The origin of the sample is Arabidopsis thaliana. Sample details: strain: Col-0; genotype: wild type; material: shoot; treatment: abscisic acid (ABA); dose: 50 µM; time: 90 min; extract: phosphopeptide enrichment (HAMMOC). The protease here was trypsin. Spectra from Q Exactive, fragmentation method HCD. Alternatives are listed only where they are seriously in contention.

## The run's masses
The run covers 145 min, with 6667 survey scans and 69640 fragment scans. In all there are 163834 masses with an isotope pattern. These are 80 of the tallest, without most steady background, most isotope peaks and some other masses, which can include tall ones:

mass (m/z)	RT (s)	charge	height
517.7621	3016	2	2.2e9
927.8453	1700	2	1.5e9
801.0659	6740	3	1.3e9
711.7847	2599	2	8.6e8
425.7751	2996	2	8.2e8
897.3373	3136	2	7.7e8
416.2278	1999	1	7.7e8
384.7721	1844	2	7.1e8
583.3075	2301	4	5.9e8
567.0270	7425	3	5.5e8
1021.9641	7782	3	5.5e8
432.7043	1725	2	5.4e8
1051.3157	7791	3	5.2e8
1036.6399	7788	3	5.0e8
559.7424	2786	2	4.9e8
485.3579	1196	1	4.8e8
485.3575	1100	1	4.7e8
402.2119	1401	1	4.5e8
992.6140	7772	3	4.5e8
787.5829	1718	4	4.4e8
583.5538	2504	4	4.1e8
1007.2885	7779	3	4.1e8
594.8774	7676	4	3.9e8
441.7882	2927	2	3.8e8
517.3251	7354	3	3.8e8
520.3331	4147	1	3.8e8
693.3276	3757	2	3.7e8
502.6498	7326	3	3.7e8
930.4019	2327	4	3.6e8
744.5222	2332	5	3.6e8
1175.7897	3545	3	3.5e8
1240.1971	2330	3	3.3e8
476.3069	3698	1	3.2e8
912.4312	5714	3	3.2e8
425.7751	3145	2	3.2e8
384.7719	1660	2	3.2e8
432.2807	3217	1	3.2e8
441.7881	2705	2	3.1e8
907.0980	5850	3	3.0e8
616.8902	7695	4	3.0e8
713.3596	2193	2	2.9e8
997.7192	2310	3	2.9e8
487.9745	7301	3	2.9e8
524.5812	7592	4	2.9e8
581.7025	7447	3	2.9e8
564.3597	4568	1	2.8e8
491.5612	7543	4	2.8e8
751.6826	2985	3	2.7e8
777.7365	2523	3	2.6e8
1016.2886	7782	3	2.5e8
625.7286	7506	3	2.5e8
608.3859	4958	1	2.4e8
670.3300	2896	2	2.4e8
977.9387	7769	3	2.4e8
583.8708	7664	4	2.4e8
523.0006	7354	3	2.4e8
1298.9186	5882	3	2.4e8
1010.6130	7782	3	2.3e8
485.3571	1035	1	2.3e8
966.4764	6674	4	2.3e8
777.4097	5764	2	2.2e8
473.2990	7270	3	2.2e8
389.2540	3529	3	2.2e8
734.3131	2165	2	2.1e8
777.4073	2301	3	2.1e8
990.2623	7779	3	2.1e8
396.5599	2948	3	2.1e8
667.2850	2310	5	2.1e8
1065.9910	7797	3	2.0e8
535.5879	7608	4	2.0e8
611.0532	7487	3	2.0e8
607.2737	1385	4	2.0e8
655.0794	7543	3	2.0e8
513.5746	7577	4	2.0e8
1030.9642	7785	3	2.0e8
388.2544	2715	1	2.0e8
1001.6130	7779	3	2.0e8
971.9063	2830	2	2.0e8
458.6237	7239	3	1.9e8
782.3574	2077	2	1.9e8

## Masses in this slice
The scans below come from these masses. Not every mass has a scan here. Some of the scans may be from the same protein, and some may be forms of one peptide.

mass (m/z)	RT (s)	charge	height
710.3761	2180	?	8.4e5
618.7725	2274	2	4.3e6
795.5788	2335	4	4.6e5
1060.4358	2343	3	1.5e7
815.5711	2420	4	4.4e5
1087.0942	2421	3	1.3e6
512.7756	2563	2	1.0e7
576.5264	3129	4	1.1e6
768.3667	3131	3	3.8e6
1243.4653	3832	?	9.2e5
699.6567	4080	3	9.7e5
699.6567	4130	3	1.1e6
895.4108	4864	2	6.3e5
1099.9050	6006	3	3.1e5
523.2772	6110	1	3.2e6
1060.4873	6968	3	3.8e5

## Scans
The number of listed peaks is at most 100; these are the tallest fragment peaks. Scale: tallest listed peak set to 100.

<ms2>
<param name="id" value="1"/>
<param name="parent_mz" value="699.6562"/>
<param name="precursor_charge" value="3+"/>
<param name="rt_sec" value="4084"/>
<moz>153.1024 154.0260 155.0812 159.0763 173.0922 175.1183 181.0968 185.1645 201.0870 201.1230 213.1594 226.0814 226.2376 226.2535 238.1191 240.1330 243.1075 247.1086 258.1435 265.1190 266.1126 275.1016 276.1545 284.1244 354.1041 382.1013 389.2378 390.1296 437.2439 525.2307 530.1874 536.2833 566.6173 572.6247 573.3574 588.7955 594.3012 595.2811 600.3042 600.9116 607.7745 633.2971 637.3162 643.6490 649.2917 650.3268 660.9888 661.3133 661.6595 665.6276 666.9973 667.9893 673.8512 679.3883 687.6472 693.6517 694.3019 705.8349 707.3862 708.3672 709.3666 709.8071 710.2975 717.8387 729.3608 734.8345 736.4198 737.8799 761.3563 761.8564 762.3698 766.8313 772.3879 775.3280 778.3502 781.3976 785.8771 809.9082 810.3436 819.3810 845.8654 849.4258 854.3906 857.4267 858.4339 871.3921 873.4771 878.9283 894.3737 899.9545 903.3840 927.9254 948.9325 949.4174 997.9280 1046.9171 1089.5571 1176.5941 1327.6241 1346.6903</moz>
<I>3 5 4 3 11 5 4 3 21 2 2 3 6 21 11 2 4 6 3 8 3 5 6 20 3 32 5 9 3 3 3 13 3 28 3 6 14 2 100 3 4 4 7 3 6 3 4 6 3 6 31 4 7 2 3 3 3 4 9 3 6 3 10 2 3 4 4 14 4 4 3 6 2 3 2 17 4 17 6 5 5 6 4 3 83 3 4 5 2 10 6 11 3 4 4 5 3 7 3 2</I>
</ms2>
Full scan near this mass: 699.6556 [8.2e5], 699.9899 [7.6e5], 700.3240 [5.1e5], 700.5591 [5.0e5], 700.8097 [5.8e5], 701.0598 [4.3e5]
Fragment matches: 276.1545 (y2), 389.2378 (y3), 573.3574 (y5), 736.4198 (y6), 873.4771 (y7), 437.2439 (y7^2), 1089.5571 (y9), 1176.5941 (y10), 588.7955 (y10^2), 1346.6903 (y12), 673.8512 (y12^2), 709.3666 (y13^2), 737.8799 (y14^2), 781.3976 (y15^2), 809.9082 (y16^2), 858.4339 (y17^2), 572.6247 (y17^3), 948.9325 (y18^2), 201.0870 (b2), 382.1013 (b3), 258.1435 (y2-18), 536.2833 (y9-18^2), 729.3608 (y14-17^2), 772.3879 (y15-18^2), 849.4258 (y17-18^2), 899.9545 (y18-98^2), 284.1244 (b3-98), 525.2307 (b6-98), 710.2975 (b9-98), 845.8654 (b17-18^2), 173.0922 (a2), 354.1041 (a3), 666.9973 (parent-98^3), 693.6517 (parent-18^3), 155.0812 (internal PG), 201.1230 (internal IS)
Peptide: AET(+79.97)PGSGAGISSEHYAILEK
Assignment confidence: 99%

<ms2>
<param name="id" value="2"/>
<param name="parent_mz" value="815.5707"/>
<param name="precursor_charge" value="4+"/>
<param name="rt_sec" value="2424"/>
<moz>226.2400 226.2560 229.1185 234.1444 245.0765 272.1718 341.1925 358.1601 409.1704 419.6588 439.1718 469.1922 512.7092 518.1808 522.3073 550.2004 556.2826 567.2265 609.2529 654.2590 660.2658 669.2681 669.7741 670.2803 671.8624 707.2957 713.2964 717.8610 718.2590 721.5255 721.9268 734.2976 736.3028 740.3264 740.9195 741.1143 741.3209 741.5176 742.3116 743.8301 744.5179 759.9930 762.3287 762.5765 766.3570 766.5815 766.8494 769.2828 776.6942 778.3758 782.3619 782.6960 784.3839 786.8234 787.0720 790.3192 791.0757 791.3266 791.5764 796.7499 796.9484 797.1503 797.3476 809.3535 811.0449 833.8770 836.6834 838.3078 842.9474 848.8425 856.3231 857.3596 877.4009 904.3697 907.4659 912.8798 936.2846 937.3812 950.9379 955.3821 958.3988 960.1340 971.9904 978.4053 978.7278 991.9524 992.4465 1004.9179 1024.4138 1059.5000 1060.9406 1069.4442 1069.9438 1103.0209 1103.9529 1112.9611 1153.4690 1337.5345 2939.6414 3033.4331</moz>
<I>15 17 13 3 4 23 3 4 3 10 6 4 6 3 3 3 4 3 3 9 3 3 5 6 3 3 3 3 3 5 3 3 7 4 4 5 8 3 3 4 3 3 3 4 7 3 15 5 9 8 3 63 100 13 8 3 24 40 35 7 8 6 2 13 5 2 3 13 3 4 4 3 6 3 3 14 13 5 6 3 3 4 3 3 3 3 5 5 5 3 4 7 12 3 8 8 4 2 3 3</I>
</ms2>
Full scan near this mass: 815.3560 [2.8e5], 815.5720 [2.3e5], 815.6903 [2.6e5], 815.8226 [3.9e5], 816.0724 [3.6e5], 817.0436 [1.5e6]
Fragment matches: 272.1718 (y2), 439.1718 (y3), 567.2265 (y4), 654.2590 (y5), 769.2828 (y6), 936.2846 (y7), 518.1808 (y8^2), 718.2590 (y12^2), 229.1185 (b2), 358.1601 (b3), 848.8425 (b14^2), 912.8798 (b15^2), 1004.9179 (b17^2), 670.2803 (b17^3), 1069.4442 (b18^2), 713.2964 (b18^3), 1112.9611 (b19^2), 742.3116 (b19^3), 341.1925 (y3-98), 550.2004 (y4-17), 556.2826 (y5-98), 838.3078 (y7-98), 419.6588 (y7-98^2), 937.3812 (y8-98), 1024.4138 (y9-98), 512.7092 (y9-98^2), 1337.5345 (y12-98), 669.2681 (y12-98^2), 469.1922 (b4-18), 904.3697 (b15-17^2), 1060.9406 (b18-17^2), 1103.9529 (b19-18^2), 791.0757 (parent-98^4), 669.7741 (y12-98^2+i), 791.3266 (parent-98^4+i), 791.5764 (parent-98^4+2i), 1069.9438 (b18^2+i)
Peptide: LDEEDEDDDKHLNQQPSESVS(+79.97)DSQS(+79.97)PR
Assignment confidence: 99%

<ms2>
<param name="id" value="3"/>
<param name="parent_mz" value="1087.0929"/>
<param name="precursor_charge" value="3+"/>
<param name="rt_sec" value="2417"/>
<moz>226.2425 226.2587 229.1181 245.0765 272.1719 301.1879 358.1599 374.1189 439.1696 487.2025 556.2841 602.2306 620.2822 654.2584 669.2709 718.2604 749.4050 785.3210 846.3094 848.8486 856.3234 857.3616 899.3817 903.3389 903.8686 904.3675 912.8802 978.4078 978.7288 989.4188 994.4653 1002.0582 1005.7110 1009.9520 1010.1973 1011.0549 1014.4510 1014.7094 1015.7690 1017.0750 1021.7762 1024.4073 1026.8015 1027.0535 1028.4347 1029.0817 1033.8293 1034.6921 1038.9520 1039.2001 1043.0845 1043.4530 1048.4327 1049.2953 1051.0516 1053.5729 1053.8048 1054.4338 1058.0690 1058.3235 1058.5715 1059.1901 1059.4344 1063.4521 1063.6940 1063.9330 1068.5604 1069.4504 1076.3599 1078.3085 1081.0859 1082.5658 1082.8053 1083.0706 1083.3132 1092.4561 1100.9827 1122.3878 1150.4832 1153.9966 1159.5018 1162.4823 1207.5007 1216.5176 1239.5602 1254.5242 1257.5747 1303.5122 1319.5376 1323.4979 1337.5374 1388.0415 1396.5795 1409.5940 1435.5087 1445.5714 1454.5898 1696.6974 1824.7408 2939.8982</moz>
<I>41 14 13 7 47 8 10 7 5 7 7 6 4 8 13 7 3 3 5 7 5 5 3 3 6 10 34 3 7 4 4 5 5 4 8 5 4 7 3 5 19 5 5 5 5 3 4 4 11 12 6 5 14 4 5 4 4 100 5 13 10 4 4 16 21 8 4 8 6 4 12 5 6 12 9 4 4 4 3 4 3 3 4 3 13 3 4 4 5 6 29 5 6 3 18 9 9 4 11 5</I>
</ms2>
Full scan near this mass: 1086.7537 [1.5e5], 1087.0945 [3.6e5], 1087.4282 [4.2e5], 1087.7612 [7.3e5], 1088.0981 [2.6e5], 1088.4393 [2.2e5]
The same neutral mass as scan 2, in a different charge state and at about the same time. A modification may sit on another residue here, which would move the fragments between the two sites. Shared peaks include scan 2's b3, b14^2, b15^2, b18^2, y2, y3, y5 and y12^2.
Fragment matches: 272.1719 (y2), 439.1696 (y3), 654.2584 (y5), 856.3234 (y7), 1122.3878 (y9), 1435.5087 (y12), 718.2604 (y12^2), 903.3389 (y15^2), 1092.4561 (y18^2), 1207.5007 (y20^2), 1011.0549 (y25^3), 229.1181 (b2), 358.1599 (b3), 487.2025 (b4), 602.2306 (b5), 846.3094 (b7), 1076.3599 (b9), 1454.5898 (b12), 1696.6974 (b14), 848.8486 (b14^2), 1824.7408 (b15), 912.8802 (b15^2), 1069.4504 (b18^2), 1303.5122 (b22^2), 556.2841 (y5-98), 1024.4073 (y9-98), 1337.5374 (y12-98), 669.2709 (y12-98^2), 1100.9827 (y19-98^2), 1323.4979 (b11-18), 903.8686 (b15-18^2), 904.3675 (b15-17^2), 1254.5242 (b22-98^2), 1445.5714 (b25-98^2), 1054.4338 (parent-98^3), 1081.0859 (parent-18^3), 245.0765 (internal DE), 374.1189 (internal DEE)
Peptide: LDEEDEDDDKHLNQQPSES(+79.97)VSDSQS(+79.97)PR
Assignment confidence: 85%
Alternative assignments: LDEEDEDDDKHLNQQPSESVS(+79.97)DSQS(+79.97)PR - 15%
Positional isomers that this scan does not fully resolve.

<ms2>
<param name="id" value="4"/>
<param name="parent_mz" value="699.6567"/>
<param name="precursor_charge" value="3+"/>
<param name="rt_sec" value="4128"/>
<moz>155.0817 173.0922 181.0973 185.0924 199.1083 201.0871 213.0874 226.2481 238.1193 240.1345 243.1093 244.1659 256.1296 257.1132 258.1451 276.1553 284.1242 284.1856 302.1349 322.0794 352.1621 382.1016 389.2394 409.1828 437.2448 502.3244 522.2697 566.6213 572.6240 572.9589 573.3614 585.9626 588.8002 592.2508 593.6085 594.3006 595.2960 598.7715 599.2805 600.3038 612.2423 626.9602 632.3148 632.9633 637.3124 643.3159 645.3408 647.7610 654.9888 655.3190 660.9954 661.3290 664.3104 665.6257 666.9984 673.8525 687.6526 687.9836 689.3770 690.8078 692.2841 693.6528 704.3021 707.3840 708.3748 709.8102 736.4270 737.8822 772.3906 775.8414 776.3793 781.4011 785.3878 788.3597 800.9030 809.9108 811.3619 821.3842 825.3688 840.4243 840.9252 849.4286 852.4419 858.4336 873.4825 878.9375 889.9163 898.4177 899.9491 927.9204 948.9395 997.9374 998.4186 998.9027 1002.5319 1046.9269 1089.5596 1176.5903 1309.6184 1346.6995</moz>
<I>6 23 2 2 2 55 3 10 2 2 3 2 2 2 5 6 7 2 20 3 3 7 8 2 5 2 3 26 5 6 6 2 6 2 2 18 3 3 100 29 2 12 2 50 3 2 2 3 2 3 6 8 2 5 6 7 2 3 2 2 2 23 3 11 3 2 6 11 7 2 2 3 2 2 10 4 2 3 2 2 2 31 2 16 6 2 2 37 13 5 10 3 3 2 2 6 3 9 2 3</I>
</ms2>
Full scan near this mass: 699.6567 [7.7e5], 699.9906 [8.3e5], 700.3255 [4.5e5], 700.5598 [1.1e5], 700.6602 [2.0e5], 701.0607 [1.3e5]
Same precursor as scan 1. A modification may sit on another residue here, which would move the fragments between the two sites. The peaks in common include that scan's y7^2, y9, y10, y10^2, y12, y12^2, y14^2 and y18^2.
Fragment matches: 276.1553 (y2), 389.2394 (y3), 502.3244 (y4), 573.3614 (y5), 736.4270 (y6), 873.4825 (y7), 437.2448 (y7^2), 1002.5319 (y8), 1089.5596 (y9), 1176.5903 (y10), 588.8002 (y10^2), 645.3408 (y11^2), 1346.6995 (y12), 673.8525 (y12^2), 737.8822 (y14^2), 821.3842 (y15^2), 898.4177 (y17^2), 599.2805 (y17^3), 948.9395 (y18^2), 632.9633 (y18^3), 201.0871 (b2), 302.1349 (b3), 258.1451 (y2-18), 772.3906 (y15-98^2), 800.9030 (y16-98^2), 849.4286 (y17-98^2), 899.9491 (y18-98^2), 284.1242 (b3-18), 173.0922 (a2), 666.9984 (parent-98^3), 693.6528 (parent-18^3), 155.0817 (internal PG), 181.0973 (internal TP-18), 199.1083 (internal TP), 238.1193 (internal TPG-18), 256.1296 (internal TPG), 322.0794 (internal PGS(+79.97))
Peptide: AETPGS(+79.97)GAGISSEHYAILEK
Assignment confidence: 99%

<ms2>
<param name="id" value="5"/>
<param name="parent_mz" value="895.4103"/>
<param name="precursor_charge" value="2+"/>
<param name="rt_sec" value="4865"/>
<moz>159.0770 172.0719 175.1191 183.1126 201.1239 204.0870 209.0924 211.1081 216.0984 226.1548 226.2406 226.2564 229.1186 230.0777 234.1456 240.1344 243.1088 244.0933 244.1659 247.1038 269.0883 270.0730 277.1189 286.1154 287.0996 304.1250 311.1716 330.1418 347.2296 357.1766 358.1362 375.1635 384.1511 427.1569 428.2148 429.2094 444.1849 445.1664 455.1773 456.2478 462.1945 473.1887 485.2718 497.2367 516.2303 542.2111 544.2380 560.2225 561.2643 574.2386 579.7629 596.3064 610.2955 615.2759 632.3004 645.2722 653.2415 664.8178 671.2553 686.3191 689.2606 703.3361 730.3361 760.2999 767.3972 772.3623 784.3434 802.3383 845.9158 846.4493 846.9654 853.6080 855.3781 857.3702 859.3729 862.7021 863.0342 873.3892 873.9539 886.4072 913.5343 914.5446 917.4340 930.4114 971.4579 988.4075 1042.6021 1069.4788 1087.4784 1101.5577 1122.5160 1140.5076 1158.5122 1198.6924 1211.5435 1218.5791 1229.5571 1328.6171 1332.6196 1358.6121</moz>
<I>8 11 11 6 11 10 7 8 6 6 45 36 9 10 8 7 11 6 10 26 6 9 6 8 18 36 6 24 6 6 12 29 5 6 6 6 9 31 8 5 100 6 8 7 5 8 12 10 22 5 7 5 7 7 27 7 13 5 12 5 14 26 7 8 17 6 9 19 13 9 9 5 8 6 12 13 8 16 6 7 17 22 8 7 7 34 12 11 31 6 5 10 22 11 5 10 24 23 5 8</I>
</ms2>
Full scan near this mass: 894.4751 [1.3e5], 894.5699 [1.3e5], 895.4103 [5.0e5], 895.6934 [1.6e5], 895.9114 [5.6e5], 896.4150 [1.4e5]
Fragment matches: 247.1038 (y2), 304.1250 (y3), 375.1635 (y4), 462.1945 (y5), 561.2643 (y6), 632.3004 (y7), 703.3361 (y8), 917.4340 (y10), 1101.5577 (y12), 229.1186 (b2), 473.1887 (b4), 560.2225 (b5), 689.2606 (b6), 802.3383 (b7), 873.3892 (b8), 988.4075 (b9), 1087.4784 (b10), 1158.5122 (b11), 1229.5571 (b12), 1328.6171 (b13), 230.0777 (y2-17), 286.1154 (y3-18), 287.0996 (y3-17), 358.1362 (y4-17), 444.1849 (y5-18), 445.1664 (y5-17), 544.2380 (y6-17), 615.2759 (y7-17), 686.3191 (y8-17), 971.4579 (y11-17), 211.1081 (b2-18), 455.1773 (b4-18), 542.2111 (b5-18), 671.2553 (b6-18), 784.3434 (b7-18), 855.3781 (b8-18), 1069.4788 (b10-18), 1140.5076 (b11-18), 1211.5435 (b12-18), 201.1239 (a2), 886.4072 (parent-18^2), 159.0770 (internal SA), 172.0719 (internal GN), 216.0984 (internal SAG), 243.1088 (internal AGN), 330.1418 (internal SAGN), 357.1766 (internal ADVA)
Peptide: EVEDSELADVAAVSAGNN
Assignment confidence: 99%

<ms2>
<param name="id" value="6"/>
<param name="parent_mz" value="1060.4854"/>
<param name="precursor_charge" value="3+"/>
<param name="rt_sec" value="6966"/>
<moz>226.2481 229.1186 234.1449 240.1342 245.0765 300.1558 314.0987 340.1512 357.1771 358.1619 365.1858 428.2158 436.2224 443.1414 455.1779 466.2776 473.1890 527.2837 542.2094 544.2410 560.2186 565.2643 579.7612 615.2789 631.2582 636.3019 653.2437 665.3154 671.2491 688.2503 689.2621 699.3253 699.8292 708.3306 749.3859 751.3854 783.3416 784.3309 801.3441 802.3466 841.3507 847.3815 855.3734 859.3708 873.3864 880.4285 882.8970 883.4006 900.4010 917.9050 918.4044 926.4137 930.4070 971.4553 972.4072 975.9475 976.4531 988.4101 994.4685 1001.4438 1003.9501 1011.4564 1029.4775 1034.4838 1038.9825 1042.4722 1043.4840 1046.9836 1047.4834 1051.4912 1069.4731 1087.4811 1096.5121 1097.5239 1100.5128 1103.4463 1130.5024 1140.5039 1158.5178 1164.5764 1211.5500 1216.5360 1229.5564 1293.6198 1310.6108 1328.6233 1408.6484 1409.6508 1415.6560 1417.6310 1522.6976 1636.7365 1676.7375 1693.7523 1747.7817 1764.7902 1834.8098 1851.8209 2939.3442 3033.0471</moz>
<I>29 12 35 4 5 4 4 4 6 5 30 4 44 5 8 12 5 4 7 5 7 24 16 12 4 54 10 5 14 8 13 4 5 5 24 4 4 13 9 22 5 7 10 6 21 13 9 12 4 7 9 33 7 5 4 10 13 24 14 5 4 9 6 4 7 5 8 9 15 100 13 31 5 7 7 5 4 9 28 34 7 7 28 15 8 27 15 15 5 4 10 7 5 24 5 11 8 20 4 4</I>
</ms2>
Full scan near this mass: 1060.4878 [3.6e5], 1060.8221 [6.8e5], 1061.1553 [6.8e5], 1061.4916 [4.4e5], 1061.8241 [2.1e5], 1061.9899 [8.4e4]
Against scan 5, the neutral mass is about 1389.63 Da heavier. The peaks in common include scan 5's b6, b7, b8, b9, b10, b11, b12 and b13. Moved by the same mass: scan 5's y2 to 1636.7365 (y15 here), y3 to 1693.7523 (y16 here), y4 to 1764.7902 (y17 here), y5 to 1851.8209 (y18 here).
Fragment matches: 234.1449 (y2), 365.1858 (y3), 436.2224 (y4), 565.2643 (y5), 636.3019 (y6), 749.3859 (y7), 880.4285 (y8), 994.4685 (y9), 1051.4912 (y10), 1164.5764 (y11), 1293.6198 (y12), 1408.6484 (y13), 1522.6976 (y14), 1636.7365 (y15), 1693.7523 (y16), 847.3815 (y16^2), 1764.7902 (y17), 882.8970 (y17^2), 1851.8209 (y18), 926.4137 (y18^2), 975.9475 (y19^2), 1046.9836 (y21^2), 1096.5121 (y22^2), 1310.6108 (y26^2), 229.1186 (b2), 358.1619 (b3), 473.1890 (b4), 560.2186 (b5), 689.2621 (b6), 802.3466 (b7), 873.3864 (b8), 988.4101 (b9), 1087.4811 (b10), 1158.5178 (b11), 1229.5564 (b12), 1328.6233 (b13), 1415.6560 (b14), 976.4531 (y9-18), 1676.7375 (y16-17), 1834.8098 (y18-17), 917.9050 (y18-17^2), 340.1512 (b3-18), 455.1779 (b4-18), 542.2094 (b5-18), 671.2491 (b6-18), 784.3309 (b7-18), 855.3734 (b8-18), 1069.4731 (b10-18), 1140.5039 (b11-18), 1211.5500 (b12-18), 245.0765 (internal ED), 300.1558 (internal LAD), 357.1771 (internal ADVA), 883.4006 (y17^2+i), 918.4044 (y18-17^2+i), 1047.4834 (y21^2+i), 1409.6508 (y13+i)
Peptide: EVEDSELADVAAVSAGNNDEIGNMIAEAMSK
Assignment confidence: 99%

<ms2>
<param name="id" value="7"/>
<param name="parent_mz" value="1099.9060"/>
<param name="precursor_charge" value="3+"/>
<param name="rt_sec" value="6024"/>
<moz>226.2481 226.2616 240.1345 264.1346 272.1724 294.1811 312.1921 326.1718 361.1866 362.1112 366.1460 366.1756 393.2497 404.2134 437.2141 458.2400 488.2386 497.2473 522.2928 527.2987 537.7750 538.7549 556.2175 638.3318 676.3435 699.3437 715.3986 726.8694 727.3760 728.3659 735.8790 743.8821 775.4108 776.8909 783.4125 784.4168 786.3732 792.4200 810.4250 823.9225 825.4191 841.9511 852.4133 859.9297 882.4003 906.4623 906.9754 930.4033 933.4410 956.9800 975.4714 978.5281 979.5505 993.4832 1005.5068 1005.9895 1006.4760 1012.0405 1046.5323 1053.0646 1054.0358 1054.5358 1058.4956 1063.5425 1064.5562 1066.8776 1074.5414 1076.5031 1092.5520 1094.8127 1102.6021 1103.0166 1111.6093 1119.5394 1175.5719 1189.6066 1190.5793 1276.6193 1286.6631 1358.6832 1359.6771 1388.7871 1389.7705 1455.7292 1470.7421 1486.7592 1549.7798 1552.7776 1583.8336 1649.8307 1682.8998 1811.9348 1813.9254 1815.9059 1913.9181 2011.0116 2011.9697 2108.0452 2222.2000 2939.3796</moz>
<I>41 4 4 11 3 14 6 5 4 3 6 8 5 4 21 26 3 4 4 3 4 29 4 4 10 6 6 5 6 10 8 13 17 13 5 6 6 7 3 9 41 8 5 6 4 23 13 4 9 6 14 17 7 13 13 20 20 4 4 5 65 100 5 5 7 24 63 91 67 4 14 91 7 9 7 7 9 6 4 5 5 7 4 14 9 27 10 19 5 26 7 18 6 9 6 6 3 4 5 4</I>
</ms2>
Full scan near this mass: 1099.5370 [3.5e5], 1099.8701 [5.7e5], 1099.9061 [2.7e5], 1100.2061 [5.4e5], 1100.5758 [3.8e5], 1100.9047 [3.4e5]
Fragment matches: 715.3986 (y7), 882.4003 (y8), 1076.5031 (y10), 538.7549 (y10^2), 1175.5719 (y11), 1276.6193 (y12), 1486.7592 (y14), 743.8821 (y14^2), 1470.7421 (b15), 735.8790 (b15^2), 1583.8336 (b16), 792.4200 (b16^2), 1682.8998 (b17), 841.9511 (b17^2), 1811.9348 (b18), 906.4623 (b18^2), 2222.2000 (b22), 1111.6093 (b22^2), 1455.7292 (b28^2), 784.4168 (y8-98), 978.5281 (y10-98), 1058.4956 (y10-18), 1388.7871 (y14-98), 312.1921 (b3-17), 726.8694 (b15-18^2), 783.4125 (b16-18^2), 1053.0646 (b21-18^2), 1102.6021 (b22-18^2), 294.1811 (internal VPP), 326.1718 (internal PVE), 362.1112 (internal PPS(+79.97)), 727.3760 (b15-18^2+i)
Peptide: SKLPVEAGSSEANTVIVEPLTVPPS(+79.97)PETAAVK
Assignment confidence: 90%

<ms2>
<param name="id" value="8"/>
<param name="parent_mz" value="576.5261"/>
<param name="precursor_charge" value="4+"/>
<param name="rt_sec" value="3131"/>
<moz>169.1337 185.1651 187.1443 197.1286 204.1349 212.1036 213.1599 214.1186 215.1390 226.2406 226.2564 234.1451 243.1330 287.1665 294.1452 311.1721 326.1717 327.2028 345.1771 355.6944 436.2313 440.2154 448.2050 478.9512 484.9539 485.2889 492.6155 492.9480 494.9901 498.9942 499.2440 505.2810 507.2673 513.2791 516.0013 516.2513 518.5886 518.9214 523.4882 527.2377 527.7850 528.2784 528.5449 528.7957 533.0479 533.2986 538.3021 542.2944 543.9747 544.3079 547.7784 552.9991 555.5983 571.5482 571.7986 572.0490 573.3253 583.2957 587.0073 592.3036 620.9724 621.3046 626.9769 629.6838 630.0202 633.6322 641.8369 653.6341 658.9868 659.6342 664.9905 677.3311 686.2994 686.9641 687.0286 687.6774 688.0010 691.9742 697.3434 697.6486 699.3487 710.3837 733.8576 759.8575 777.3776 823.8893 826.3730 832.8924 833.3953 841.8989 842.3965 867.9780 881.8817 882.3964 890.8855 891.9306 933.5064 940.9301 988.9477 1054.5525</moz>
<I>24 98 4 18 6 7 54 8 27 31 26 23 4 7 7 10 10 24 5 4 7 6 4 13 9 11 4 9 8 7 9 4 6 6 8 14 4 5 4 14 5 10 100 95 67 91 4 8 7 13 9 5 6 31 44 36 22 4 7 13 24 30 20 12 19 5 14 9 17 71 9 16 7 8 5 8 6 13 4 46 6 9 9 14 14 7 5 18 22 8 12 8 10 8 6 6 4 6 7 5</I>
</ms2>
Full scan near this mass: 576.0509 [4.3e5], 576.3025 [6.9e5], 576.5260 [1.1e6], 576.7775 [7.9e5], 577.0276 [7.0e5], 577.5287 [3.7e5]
Fragment matches: 234.1451 (y2), 573.3253 (y5), 287.1665 (y5^2), 710.3837 (y6), 355.6944 (y6^2), 1054.5525 (y9), 527.7850 (y9^2), 592.3036 (y10^2), 641.8369 (y11^2), 699.3487 (y12^2), 826.3730 (y14^2), 890.8855 (y15^2), 988.9477 (y17^2), 659.6342 (y17^3), 697.6486 (y18^3), 523.4882 (y18^4), 213.1599 (b2), 327.2028 (b3), 345.1771 (y3-18), 583.2957 (y10-18^2), 733.8576 (y13-98^2), 777.3776 (y14-98^2), 841.8989 (y15-98^2), 881.8817 (y15-18^2), 185.1651 (a2), 311.1721 (internal VNP), 326.1717 (internal PVE), 440.2154 (internal NPVE), 842.3965 (y15-98^2+i)
Peptide: IVNPVESS(+79.97)DVETDKHPIESK
Assignment confidence: 75%
Alternative assignments: IVNPVES(+79.97)SDVETDKHPIESK - 25%
Positional isomers that this scan does not fully resolve.

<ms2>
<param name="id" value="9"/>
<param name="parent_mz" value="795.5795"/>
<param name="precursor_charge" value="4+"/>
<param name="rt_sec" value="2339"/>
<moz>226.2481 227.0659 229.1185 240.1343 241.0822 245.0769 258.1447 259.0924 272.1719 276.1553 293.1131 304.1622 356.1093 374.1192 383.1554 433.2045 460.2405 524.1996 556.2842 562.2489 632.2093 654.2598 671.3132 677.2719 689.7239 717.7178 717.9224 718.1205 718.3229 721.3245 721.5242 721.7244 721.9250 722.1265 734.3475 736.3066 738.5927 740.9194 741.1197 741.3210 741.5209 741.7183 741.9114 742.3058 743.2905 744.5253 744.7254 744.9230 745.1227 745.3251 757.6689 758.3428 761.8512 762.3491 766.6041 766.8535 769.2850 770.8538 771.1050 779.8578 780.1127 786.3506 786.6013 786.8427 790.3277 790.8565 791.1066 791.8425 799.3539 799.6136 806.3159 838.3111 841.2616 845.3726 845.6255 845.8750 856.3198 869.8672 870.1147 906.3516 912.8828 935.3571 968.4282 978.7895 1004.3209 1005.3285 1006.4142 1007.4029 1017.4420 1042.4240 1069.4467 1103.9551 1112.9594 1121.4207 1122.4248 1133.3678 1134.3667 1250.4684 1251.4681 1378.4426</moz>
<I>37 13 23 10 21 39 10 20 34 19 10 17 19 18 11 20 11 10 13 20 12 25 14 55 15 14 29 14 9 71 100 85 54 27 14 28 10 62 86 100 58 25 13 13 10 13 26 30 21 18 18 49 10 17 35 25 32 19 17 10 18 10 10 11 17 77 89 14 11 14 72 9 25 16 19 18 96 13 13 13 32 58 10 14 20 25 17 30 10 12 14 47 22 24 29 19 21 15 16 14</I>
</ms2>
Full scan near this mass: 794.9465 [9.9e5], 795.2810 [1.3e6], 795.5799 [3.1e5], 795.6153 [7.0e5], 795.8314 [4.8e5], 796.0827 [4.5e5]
Relative to scan 2, the neutral mass is about 79.96 Da lighter. The peaks in common include scan 2's b2, b15^2, b18^2, b19^2, y2, y5 and y6. Shifted by that mass: that scan's y7 to 856.3198.
Fragment matches: 272.1719 (y2), 654.2598 (y5), 769.2850 (y6), 856.3198 (y7), 1042.4240 (y9), 742.3058 (y13^2), 229.1185 (b2), 912.8828 (b15^2), 1069.4467 (b18^2), 1112.9594 (b19^2), 556.2842 (y5-98), 671.3132 (y6-98), 758.3428 (y7-98), 838.3111 (y7-18), 1103.9551 (b19-18^2)
Peptide: LDEEDEDDDKHLNQQPSESVSDSQS(+79.97)PR
Assignment confidence: 75%
Alternative assignments: LDEEDEDDDKHLNQQPSESVSDS(+79.97)QSPR - 15%
Positional isomers that this scan does not fully resolve.

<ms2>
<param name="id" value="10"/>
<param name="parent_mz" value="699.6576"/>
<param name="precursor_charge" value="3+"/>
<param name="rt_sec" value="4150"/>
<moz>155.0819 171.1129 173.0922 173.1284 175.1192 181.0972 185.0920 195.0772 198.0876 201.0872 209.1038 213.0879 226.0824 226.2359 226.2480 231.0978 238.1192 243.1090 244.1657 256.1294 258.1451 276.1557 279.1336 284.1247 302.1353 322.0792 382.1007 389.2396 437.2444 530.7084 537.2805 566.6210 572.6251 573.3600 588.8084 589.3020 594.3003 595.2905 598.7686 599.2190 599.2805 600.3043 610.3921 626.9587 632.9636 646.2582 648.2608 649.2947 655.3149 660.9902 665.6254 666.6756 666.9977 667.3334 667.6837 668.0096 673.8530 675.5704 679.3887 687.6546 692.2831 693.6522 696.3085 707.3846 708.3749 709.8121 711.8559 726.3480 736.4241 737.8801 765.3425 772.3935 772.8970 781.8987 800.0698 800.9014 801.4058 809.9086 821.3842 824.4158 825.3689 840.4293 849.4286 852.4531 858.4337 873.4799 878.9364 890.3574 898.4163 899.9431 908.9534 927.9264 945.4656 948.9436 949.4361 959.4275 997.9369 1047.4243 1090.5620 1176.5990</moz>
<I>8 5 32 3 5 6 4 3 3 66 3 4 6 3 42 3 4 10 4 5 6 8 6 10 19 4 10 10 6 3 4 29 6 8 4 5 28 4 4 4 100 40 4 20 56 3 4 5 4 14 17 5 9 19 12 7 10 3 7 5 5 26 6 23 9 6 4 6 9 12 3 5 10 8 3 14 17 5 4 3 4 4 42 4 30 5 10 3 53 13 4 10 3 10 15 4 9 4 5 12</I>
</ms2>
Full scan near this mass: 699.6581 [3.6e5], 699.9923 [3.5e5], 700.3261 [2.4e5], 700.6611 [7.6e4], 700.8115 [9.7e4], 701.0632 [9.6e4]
The same precursor as scan 4 and at about the same time. The peaks in common include scan 4's y10, y12^2, y14^2, y15^2, y17^2, y17^3, y18^2 and y18^3.
Fragment matches: 276.1557 (y2), 389.2396 (y3), 573.3600 (y5), 736.4241 (y6), 873.4799 (y7), 437.2444 (y7^2), 1176.5990 (y10), 673.8530 (y12^2), 737.8801 (y14^2), 821.3842 (y15^2), 898.4163 (y17^2), 599.2805 (y17^3), 948.9436 (y18^2), 632.9636 (y18^3), 201.0872 (b2), 302.1353 (b3), 258.1451 (y2-18), 772.3935 (y15-98^2), 800.9014 (y16-98^2), 849.4286 (y17-98^2), 899.9431 (y18-98^2), 284.1247 (b3-18), 173.0922 (a2), 666.9977 (parent-98^3), 693.6522 (parent-18^3), 238.1192 (internal TPG-18), 256.1294 (internal TPG), 322.0792 (internal PGS(+79.97)), 667.3334 (parent-98^3+i), 801.4058 (y16-98^2+i)
Peptide: AETPGS(+79.97)GAGISSEHYAILEK
Assignment confidence: 99%

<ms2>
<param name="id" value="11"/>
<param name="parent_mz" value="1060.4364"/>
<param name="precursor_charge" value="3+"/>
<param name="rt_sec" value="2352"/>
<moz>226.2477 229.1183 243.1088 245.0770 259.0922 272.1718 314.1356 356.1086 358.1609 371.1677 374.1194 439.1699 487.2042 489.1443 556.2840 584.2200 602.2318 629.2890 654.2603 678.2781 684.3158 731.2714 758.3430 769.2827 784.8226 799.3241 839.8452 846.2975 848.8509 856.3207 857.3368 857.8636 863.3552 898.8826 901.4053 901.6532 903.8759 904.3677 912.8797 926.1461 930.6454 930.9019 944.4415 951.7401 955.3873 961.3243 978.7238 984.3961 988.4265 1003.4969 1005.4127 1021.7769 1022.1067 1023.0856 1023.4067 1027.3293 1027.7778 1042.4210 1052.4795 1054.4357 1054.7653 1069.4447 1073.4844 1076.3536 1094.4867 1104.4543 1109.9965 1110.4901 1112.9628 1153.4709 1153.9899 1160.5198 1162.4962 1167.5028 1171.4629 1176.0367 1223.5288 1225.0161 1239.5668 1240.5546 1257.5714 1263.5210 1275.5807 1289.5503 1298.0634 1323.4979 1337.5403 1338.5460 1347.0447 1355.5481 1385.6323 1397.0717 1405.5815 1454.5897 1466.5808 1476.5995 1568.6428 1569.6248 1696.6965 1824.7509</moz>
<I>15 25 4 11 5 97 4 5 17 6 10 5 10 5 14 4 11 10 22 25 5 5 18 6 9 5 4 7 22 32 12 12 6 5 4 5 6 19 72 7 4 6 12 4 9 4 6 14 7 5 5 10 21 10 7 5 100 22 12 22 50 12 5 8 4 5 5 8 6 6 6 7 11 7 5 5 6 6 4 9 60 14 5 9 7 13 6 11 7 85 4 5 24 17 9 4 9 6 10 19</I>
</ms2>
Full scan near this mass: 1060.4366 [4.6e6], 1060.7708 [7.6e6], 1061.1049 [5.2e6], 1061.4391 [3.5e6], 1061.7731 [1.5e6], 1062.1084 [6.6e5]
Relative to scan 2, the neutral mass is about 79.97 Da lighter. Shared peaks include that scan's b14^2, b15^2, b18^2, b19^2, y2, y3, y5 and y6. Moved by the same mass, divided by the ion's charge: scan 2's y7 to 856.3207, y12^2 to 678.2781.
Fragment matches: 272.1718 (y2), 439.1699 (y3), 654.2603 (y5), 769.2827 (y6), 856.3207 (y7), 955.3873 (y8), 1042.4210 (y9), 1171.4629 (y10), 1355.5481 (y12), 678.2781 (y12^2), 863.3552 (y15^2), 988.4265 (y17^2), 1052.4795 (y18^2), 1109.9965 (y19^2), 1167.5028 (y20^2), 1225.0161 (y21^2), 1347.0447 (y23^2), 984.3961 (y25^3), 229.1183 (b2), 358.1609 (b3), 487.2042 (b4), 602.2318 (b5), 731.2714 (b6), 846.2975 (b7), 961.3243 (b8), 1076.3536 (b9), 1454.5897 (b12), 1568.6428 (b13), 784.8226 (b13^2), 1696.6965 (b14), 848.8509 (b14^2), 1824.7509 (b15), 912.8797 (b15^2), 1069.4447 (b18^2), 1112.9628 (b19^2), 1162.4962 (b20^2), 1263.5210 (b22^2), 556.2840 (y5-98), 758.3430 (y7-98), 944.4415 (y9-98), 1073.4844 (y10-98), 1160.5198 (y11-98), 1257.5714 (y12-98), 1337.5403 (y12-18), 629.2890 (y12-98^2), 1385.6323 (y13-98), 1466.5808 (y13-17), 1003.4969 (y18-98^2), 1176.0367 (y21-98^2), 1240.5546 (y22-98^2), 1298.0634 (y23-98^2), 584.2200 (b5-18), 1323.4979 (b11-18), 839.8452 (b14-18^2), 903.8759 (b15-18^2), 904.3677 (b15-17^2), 1104.4543 (b19-17^2), 1153.9899 (b20-17^2), 1405.5815 (b25-98^2), 1027.7778 (parent-98^3), 1054.4357 (parent-18^3), 1054.7653 (parent-17^3), 243.1088 (internal NQ), 245.0770 (internal DE), 259.0922 (internal EE), 314.1356 (internal PSE), 356.1086 (internal DEE-18), 371.1677 (internal NQQ), 374.1194 (internal DEE), 489.1443 (internal DEED), 1110.4901 (y19^2+i)
Peptide: LDEEDEDDDKHLNQQPSESVSDSQS(+79.97)PR
Assignment confidence: 99%

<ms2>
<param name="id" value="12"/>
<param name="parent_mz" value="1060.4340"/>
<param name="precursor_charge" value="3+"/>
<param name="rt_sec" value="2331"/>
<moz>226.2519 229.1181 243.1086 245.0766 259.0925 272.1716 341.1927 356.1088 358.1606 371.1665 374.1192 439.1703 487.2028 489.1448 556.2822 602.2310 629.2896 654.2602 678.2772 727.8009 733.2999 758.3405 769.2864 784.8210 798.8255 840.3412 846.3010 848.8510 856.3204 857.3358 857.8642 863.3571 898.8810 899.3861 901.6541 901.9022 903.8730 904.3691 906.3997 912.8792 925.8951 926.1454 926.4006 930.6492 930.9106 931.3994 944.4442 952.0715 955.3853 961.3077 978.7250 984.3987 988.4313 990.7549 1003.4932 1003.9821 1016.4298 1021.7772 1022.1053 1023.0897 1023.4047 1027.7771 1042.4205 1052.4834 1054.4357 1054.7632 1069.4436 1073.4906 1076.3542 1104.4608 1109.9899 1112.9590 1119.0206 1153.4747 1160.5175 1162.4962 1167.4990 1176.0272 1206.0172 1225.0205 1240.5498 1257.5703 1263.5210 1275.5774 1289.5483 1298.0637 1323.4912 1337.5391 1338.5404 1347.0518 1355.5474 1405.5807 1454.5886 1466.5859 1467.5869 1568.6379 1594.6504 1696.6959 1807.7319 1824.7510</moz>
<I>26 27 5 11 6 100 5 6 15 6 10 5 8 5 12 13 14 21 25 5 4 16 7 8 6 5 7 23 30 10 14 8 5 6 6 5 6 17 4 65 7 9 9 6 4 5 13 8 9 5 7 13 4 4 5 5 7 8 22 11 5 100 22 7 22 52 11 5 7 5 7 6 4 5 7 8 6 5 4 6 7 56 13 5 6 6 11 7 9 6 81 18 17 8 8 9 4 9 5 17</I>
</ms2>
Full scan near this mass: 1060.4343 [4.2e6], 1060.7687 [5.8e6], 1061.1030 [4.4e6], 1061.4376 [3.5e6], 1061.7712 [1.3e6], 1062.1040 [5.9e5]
Same precursor as scan 11 and at about the same time. Shared peaks include that scan's y15^2, y17^2, y18^2, y19^2, y20^2, y21^2, y23^2 and y25^3.
Fragment matches: 272.1716 (y2), 439.1703 (y3), 654.2602 (y5), 769.2864 (y6), 856.3204 (y7), 955.3853 (y8), 1042.4205 (y9), 1355.5474 (y12), 678.2772 (y12^2), 863.3571 (y15^2), 988.4313 (y17^2), 1052.4834 (y18^2), 1109.9899 (y19^2), 1167.4990 (y20^2), 1225.0205 (y21^2), 1289.5483 (y22^2), 1347.0518 (y23^2), 984.3987 (y25^3), 229.1181 (b2), 358.1606 (b3), 487.2028 (b4), 602.2310 (b5), 846.3010 (b7), 1076.3542 (b9), 1454.5886 (b12), 727.8009 (b12^2), 1568.6379 (b13), 784.8210 (b13^2), 1696.6959 (b14), 848.8510 (b14^2), 1824.7510 (b15), 912.8792 (b15^2), 1069.4436 (b18^2), 1112.9590 (b19^2), 1162.4962 (b20^2), 1206.0172 (b21^2), 1263.5210 (b22^2), 341.1927 (y3-98), 556.2822 (y5-98), 758.3405 (y7-98), 944.4442 (y9-98), 1073.4906 (y10-98), 1160.5175 (y11-98), 1257.5703 (y12-98), 1337.5391 (y12-18), 629.2896 (y12-98^2), 1466.5859 (y13-17), 733.2999 (y13-18^2), 1594.6504 (y14-17), 1003.4932 (y18-98^2), 1176.0272 (y21-98^2), 1240.5498 (y22-98^2), 1298.0637 (y23-98^2), 1467.5869 (y25-17^2), 1323.4912 (b11-18), 840.3412 (b14-17^2), 1807.7319 (b15-17), 903.8730 (b15-18^2), 904.3691 (b15-17^2), 1405.5807 (b25-98^2), 1027.7771 (parent-98^3), 1054.4357 (parent-18^3), 1054.7632 (parent-17^3), 243.1086 (internal NQ), 245.0766 (internal DE), 259.0925 (internal EE), 356.1088 (internal DEE-18), 371.1665 (internal NQQ), 374.1192 (internal DEE), 489.1448 (internal DEED), 1338.5404 (y12-18+i)
Peptide: LDEEDEDDDKHLNQQPSESVSDSQS(+79.97)PR
Assignment confidence: 99%

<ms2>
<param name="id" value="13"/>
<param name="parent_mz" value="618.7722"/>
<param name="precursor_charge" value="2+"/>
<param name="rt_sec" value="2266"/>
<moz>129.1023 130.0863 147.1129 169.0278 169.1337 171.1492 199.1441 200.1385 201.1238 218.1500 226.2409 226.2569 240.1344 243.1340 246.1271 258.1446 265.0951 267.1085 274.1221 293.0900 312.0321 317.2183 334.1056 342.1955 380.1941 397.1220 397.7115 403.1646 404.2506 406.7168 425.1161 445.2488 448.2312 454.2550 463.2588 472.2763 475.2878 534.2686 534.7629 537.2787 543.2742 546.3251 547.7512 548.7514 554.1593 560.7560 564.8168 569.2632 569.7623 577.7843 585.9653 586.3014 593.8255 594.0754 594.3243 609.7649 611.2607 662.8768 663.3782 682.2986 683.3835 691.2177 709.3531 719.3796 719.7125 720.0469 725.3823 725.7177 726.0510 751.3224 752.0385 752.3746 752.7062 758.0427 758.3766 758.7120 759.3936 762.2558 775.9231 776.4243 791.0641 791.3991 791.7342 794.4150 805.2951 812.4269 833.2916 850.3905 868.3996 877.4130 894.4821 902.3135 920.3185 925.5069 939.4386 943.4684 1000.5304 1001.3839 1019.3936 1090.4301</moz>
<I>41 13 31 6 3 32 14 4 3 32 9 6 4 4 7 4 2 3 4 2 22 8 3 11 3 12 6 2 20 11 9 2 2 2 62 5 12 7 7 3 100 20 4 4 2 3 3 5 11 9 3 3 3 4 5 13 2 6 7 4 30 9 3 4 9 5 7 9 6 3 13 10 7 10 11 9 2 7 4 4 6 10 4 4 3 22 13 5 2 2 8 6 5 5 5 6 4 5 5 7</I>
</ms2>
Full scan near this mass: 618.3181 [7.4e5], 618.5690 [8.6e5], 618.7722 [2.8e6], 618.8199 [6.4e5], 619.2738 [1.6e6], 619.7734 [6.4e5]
Fragment matches: 147.1129 (y1), 218.1500 (y2), 317.2183 (y3), 404.2506 (y4), 475.2878 (y5), 546.3251 (y6), 683.3835 (y7), 342.1955 (y7^2), 812.4269 (y8), 406.7168 (y8^2), 925.5069 (y9), 463.2588 (y9^2), 543.2742 (y10^2), 312.0321 (b2), 425.1161 (b3), 554.1593 (b4), 691.2177 (b5), 762.2558 (b6), 833.2916 (b7), 920.3185 (b8), 1019.3936 (b9), 1090.4301 (b10), 129.1023 (y1-18), 130.0863 (y1-17), 200.1385 (y2-18), 201.1238 (y2-17), 794.4150 (y8-18), 397.7115 (y8-18^2), 454.2550 (y9-18^2), 534.2686 (y10-18^2), 534.7629 (y10-17^2), 902.3135 (b8-18), 1001.3839 (b9-18), 397.1220 (a3), 805.2951 (a7), 609.7649 (parent-18^2), 240.1344 (internal ASV-18), 243.1340 (internal LE), 246.1271 (internal C(+57.02)L-28), 258.1446 (internal ASV), 267.1085 (internal EH), 274.1221 (internal C(+57.02)L), 380.1941 (internal LEH), 403.1646 (internal C(+57.02)LE)
Peptide: C(+47.98)C(+57.02)LEHAASVAK
Assignment confidence: 90%

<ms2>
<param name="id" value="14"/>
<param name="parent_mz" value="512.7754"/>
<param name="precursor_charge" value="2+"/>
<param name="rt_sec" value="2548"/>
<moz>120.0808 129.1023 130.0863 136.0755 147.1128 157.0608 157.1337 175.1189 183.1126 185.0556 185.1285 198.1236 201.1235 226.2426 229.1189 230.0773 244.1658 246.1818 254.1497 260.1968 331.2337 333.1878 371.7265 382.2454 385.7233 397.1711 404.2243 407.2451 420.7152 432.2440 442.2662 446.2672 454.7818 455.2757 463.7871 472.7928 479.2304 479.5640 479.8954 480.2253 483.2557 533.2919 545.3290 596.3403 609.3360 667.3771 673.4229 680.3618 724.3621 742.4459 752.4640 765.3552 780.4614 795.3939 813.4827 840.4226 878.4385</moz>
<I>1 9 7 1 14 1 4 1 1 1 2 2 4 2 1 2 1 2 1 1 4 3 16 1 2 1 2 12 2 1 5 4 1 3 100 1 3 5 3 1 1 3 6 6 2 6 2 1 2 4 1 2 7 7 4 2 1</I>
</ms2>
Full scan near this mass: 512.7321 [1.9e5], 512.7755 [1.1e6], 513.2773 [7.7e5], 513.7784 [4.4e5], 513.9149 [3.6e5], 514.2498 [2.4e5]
Fragment matches: 147.1128 (y1), 260.1968 (y2), 331.2337 (y3), 545.3290 (y5), 673.4229 (y6), 840.4226 (y7), 420.7152 (y7^2), 185.1285 (b2), 480.2253 (b4), 765.3552 (b7), 878.4385 (b8), 129.1023 (y1-18), 130.0863 (y1-17), 742.4459 (y7-98), 371.7265 (y7-98^2), 813.4827 (y8-98), 407.2451 (y8-98^2), 254.1497 (b3-98), 382.2454 (b4-98), 596.3403 (b6-98), 667.3771 (b7-98), 780.4614 (b8-98), 157.1337 (a2), 463.7871 (parent-98^2)
Peptide: LAS(+79.97)KVDAIK
Assignment confidence: 99%

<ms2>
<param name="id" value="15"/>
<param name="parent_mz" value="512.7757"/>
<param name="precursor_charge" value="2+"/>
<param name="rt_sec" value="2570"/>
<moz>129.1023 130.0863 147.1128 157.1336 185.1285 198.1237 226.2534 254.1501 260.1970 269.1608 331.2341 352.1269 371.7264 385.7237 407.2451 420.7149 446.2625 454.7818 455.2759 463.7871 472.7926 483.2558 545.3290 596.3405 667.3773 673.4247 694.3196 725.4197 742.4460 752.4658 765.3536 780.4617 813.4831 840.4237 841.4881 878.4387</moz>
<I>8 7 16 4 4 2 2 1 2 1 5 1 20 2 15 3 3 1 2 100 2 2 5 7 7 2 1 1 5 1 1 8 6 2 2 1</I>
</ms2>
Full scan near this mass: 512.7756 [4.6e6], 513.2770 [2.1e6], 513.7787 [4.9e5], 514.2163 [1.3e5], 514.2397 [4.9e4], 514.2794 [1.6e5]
Same precursor as scan 14 and at about the same time. Recurring here: that scan's b8, y1, y2, y3, y5, y6, y7 and y7^2.
Fragment matches: 147.1128 (y1), 260.1970 (y2), 331.2341 (y3), 446.2625 (y4), 545.3290 (y5), 673.4247 (y6), 840.4237 (y7), 420.7149 (y7^2), 185.1285 (b2), 352.1269 (b3), 694.3196 (b6), 765.3536 (b7), 878.4387 (b8), 129.1023 (y1-18), 130.0863 (y1-17), 742.4460 (y7-98), 371.7264 (y7-98^2), 813.4831 (y8-98), 407.2451 (y8-98^2), 254.1501 (b3-98), 596.3405 (b6-98), 667.3773 (b7-98), 780.4617 (b8-98), 157.1336 (a2), 463.7871 (parent-98^2)
Peptide: LAS(+79.97)KVDAIK
Assignment confidence: 99%

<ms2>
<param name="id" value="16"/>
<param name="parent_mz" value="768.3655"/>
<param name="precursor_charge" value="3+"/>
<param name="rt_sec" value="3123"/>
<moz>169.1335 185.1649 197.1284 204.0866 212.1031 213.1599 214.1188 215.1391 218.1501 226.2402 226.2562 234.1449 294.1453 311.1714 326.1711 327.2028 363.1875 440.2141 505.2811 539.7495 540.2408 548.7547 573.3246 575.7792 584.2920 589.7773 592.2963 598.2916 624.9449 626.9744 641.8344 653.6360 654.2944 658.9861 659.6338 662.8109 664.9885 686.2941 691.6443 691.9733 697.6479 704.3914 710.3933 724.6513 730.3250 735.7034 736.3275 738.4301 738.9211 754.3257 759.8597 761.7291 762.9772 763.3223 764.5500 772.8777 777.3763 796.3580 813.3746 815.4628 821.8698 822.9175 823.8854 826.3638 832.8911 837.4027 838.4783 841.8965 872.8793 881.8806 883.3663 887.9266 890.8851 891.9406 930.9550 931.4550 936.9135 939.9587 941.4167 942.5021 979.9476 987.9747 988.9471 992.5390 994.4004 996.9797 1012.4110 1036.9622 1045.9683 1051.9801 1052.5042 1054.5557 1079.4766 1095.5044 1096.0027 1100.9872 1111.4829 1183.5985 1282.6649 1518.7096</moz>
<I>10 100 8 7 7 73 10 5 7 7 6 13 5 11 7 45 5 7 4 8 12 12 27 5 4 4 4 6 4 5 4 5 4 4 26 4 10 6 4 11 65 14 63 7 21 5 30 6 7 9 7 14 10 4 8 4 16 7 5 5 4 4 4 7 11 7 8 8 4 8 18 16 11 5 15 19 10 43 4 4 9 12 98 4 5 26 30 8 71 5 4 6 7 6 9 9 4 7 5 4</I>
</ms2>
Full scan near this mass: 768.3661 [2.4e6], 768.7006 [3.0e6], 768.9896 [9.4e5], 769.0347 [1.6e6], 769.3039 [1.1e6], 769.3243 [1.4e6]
Fragment matches: 234.1449 (y2), 363.1875 (y3), 573.3246 (y5), 838.4783 (y7), 1054.5557 (y9), 1183.5985 (y10), 592.2963 (y10^2), 1282.6649 (y11), 641.8344 (y11^2), 826.3638 (y14^2), 890.8851 (y15^2), 988.9471 (y17^2), 659.6338 (y17^3), 1045.9683 (y18^2), 697.6479 (y18^3), 1095.5044 (y19^2), 213.1599 (b2), 327.2028 (b3), 777.3763 (y14-98^2), 841.8965 (y15-98^2), 881.8806 (y15-18^2), 939.9587 (y17-98^2), 979.9476 (y17-18^2), 996.9797 (y18-98^2), 1036.9622 (y18-18^2), 185.1649 (a2), 735.7034 (parent-98^3), 169.1335 (internal PV-28), 197.1284 (internal PV), 212.1031 (internal NP), 214.1188 (internal VN), 311.1714 (internal VNP), 326.1711 (internal PVE), 440.2141 (internal NPVE), 1096.0027 (y19^2+i)
Peptide: IVNPVES(+79.97)SDVETDKHPIESK
Assignment confidence: 65%
Alternative assignments: IVNPVESS(+79.97)DVETDKHPIESK - 30%
Positional isomers that this scan does not fully resolve.

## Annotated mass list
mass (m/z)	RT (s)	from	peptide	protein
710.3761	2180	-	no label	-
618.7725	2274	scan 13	C(+47.98)C(+57.02)LEHAASVAK	CPN60B1 (or a close relative)
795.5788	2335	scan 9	LDEEDEDDDKHLNQQPSESVSDSQS(+79.97)PR (site uncertain)	BSD domain-containing protein (A0A654GEY5)
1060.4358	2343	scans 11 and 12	LDEEDEDDDKHLNQQPSESVSDSQS(+79.97)PR	BSD domain-containing protein (A0A654GEY5)
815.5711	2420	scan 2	LDEEDEDDDKHLNQQPSESVS(+79.97)DSQS(+79.97)PR	BSD domain-containing protein (A0A654GEY5)
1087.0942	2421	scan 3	LDEEDEDDDKHLNQQPSES(+79.97)VSDSQS(+79.97)PR (site uncertain)	BSD domain-containing protein (A0A654GEY5)
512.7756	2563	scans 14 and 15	LAS(+79.97)KVDAIK	CPN60B1 (or a close relative)
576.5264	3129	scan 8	IVNPVESS(+79.97)DVETDKHPIESK (site uncertain)	BSD domain-containing protein (A0A654GEY5)
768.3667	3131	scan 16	IVNPVES(+79.97)SDVETDKHPIESK (site uncertain)	BSD domain-containing protein (A0A654GEY5)
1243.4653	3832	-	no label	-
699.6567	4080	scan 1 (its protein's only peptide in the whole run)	AET(+79.97)PGSGAGISSEHYAILEK	AIPP3 (rests on one peptide)
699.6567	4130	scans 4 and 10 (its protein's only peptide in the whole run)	AETPGS(+79.97)GAGISSEHYAILEK	AIPP3 (rests on one peptide)
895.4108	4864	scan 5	EVEDSELADVAAVSAGNN	CPN60B1 (or a close relative)
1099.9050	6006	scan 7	SKLPVEAGSSEANTVIVEPLTVPPS(+79.97)PETAAVK	BSD domain-containing protein (A0A654GEY5)
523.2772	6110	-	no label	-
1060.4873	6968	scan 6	EVEDSELADVAAVSAGNNDEIGNMIAEAMSK	CPN60B1

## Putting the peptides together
- Scans 2, 3, 7, 8, 9, 11, 12 and 16: 3 peptides of BSD domain-containing protein (AN1_LOCUS26921, A0A654GEY5). These scans cover residues 14-40 and 255-306 of its 432 residues.
- Scans 5, 6, 13, 14 and 15: 4 peptides of Chaperonin 60 subunit beta 1, chloroplastic (CPN60B1, P21240). These scans cover residues 192-222, 476-484 and 559-569 of its 600 residues. 3 of the peptides could also come from a close relative.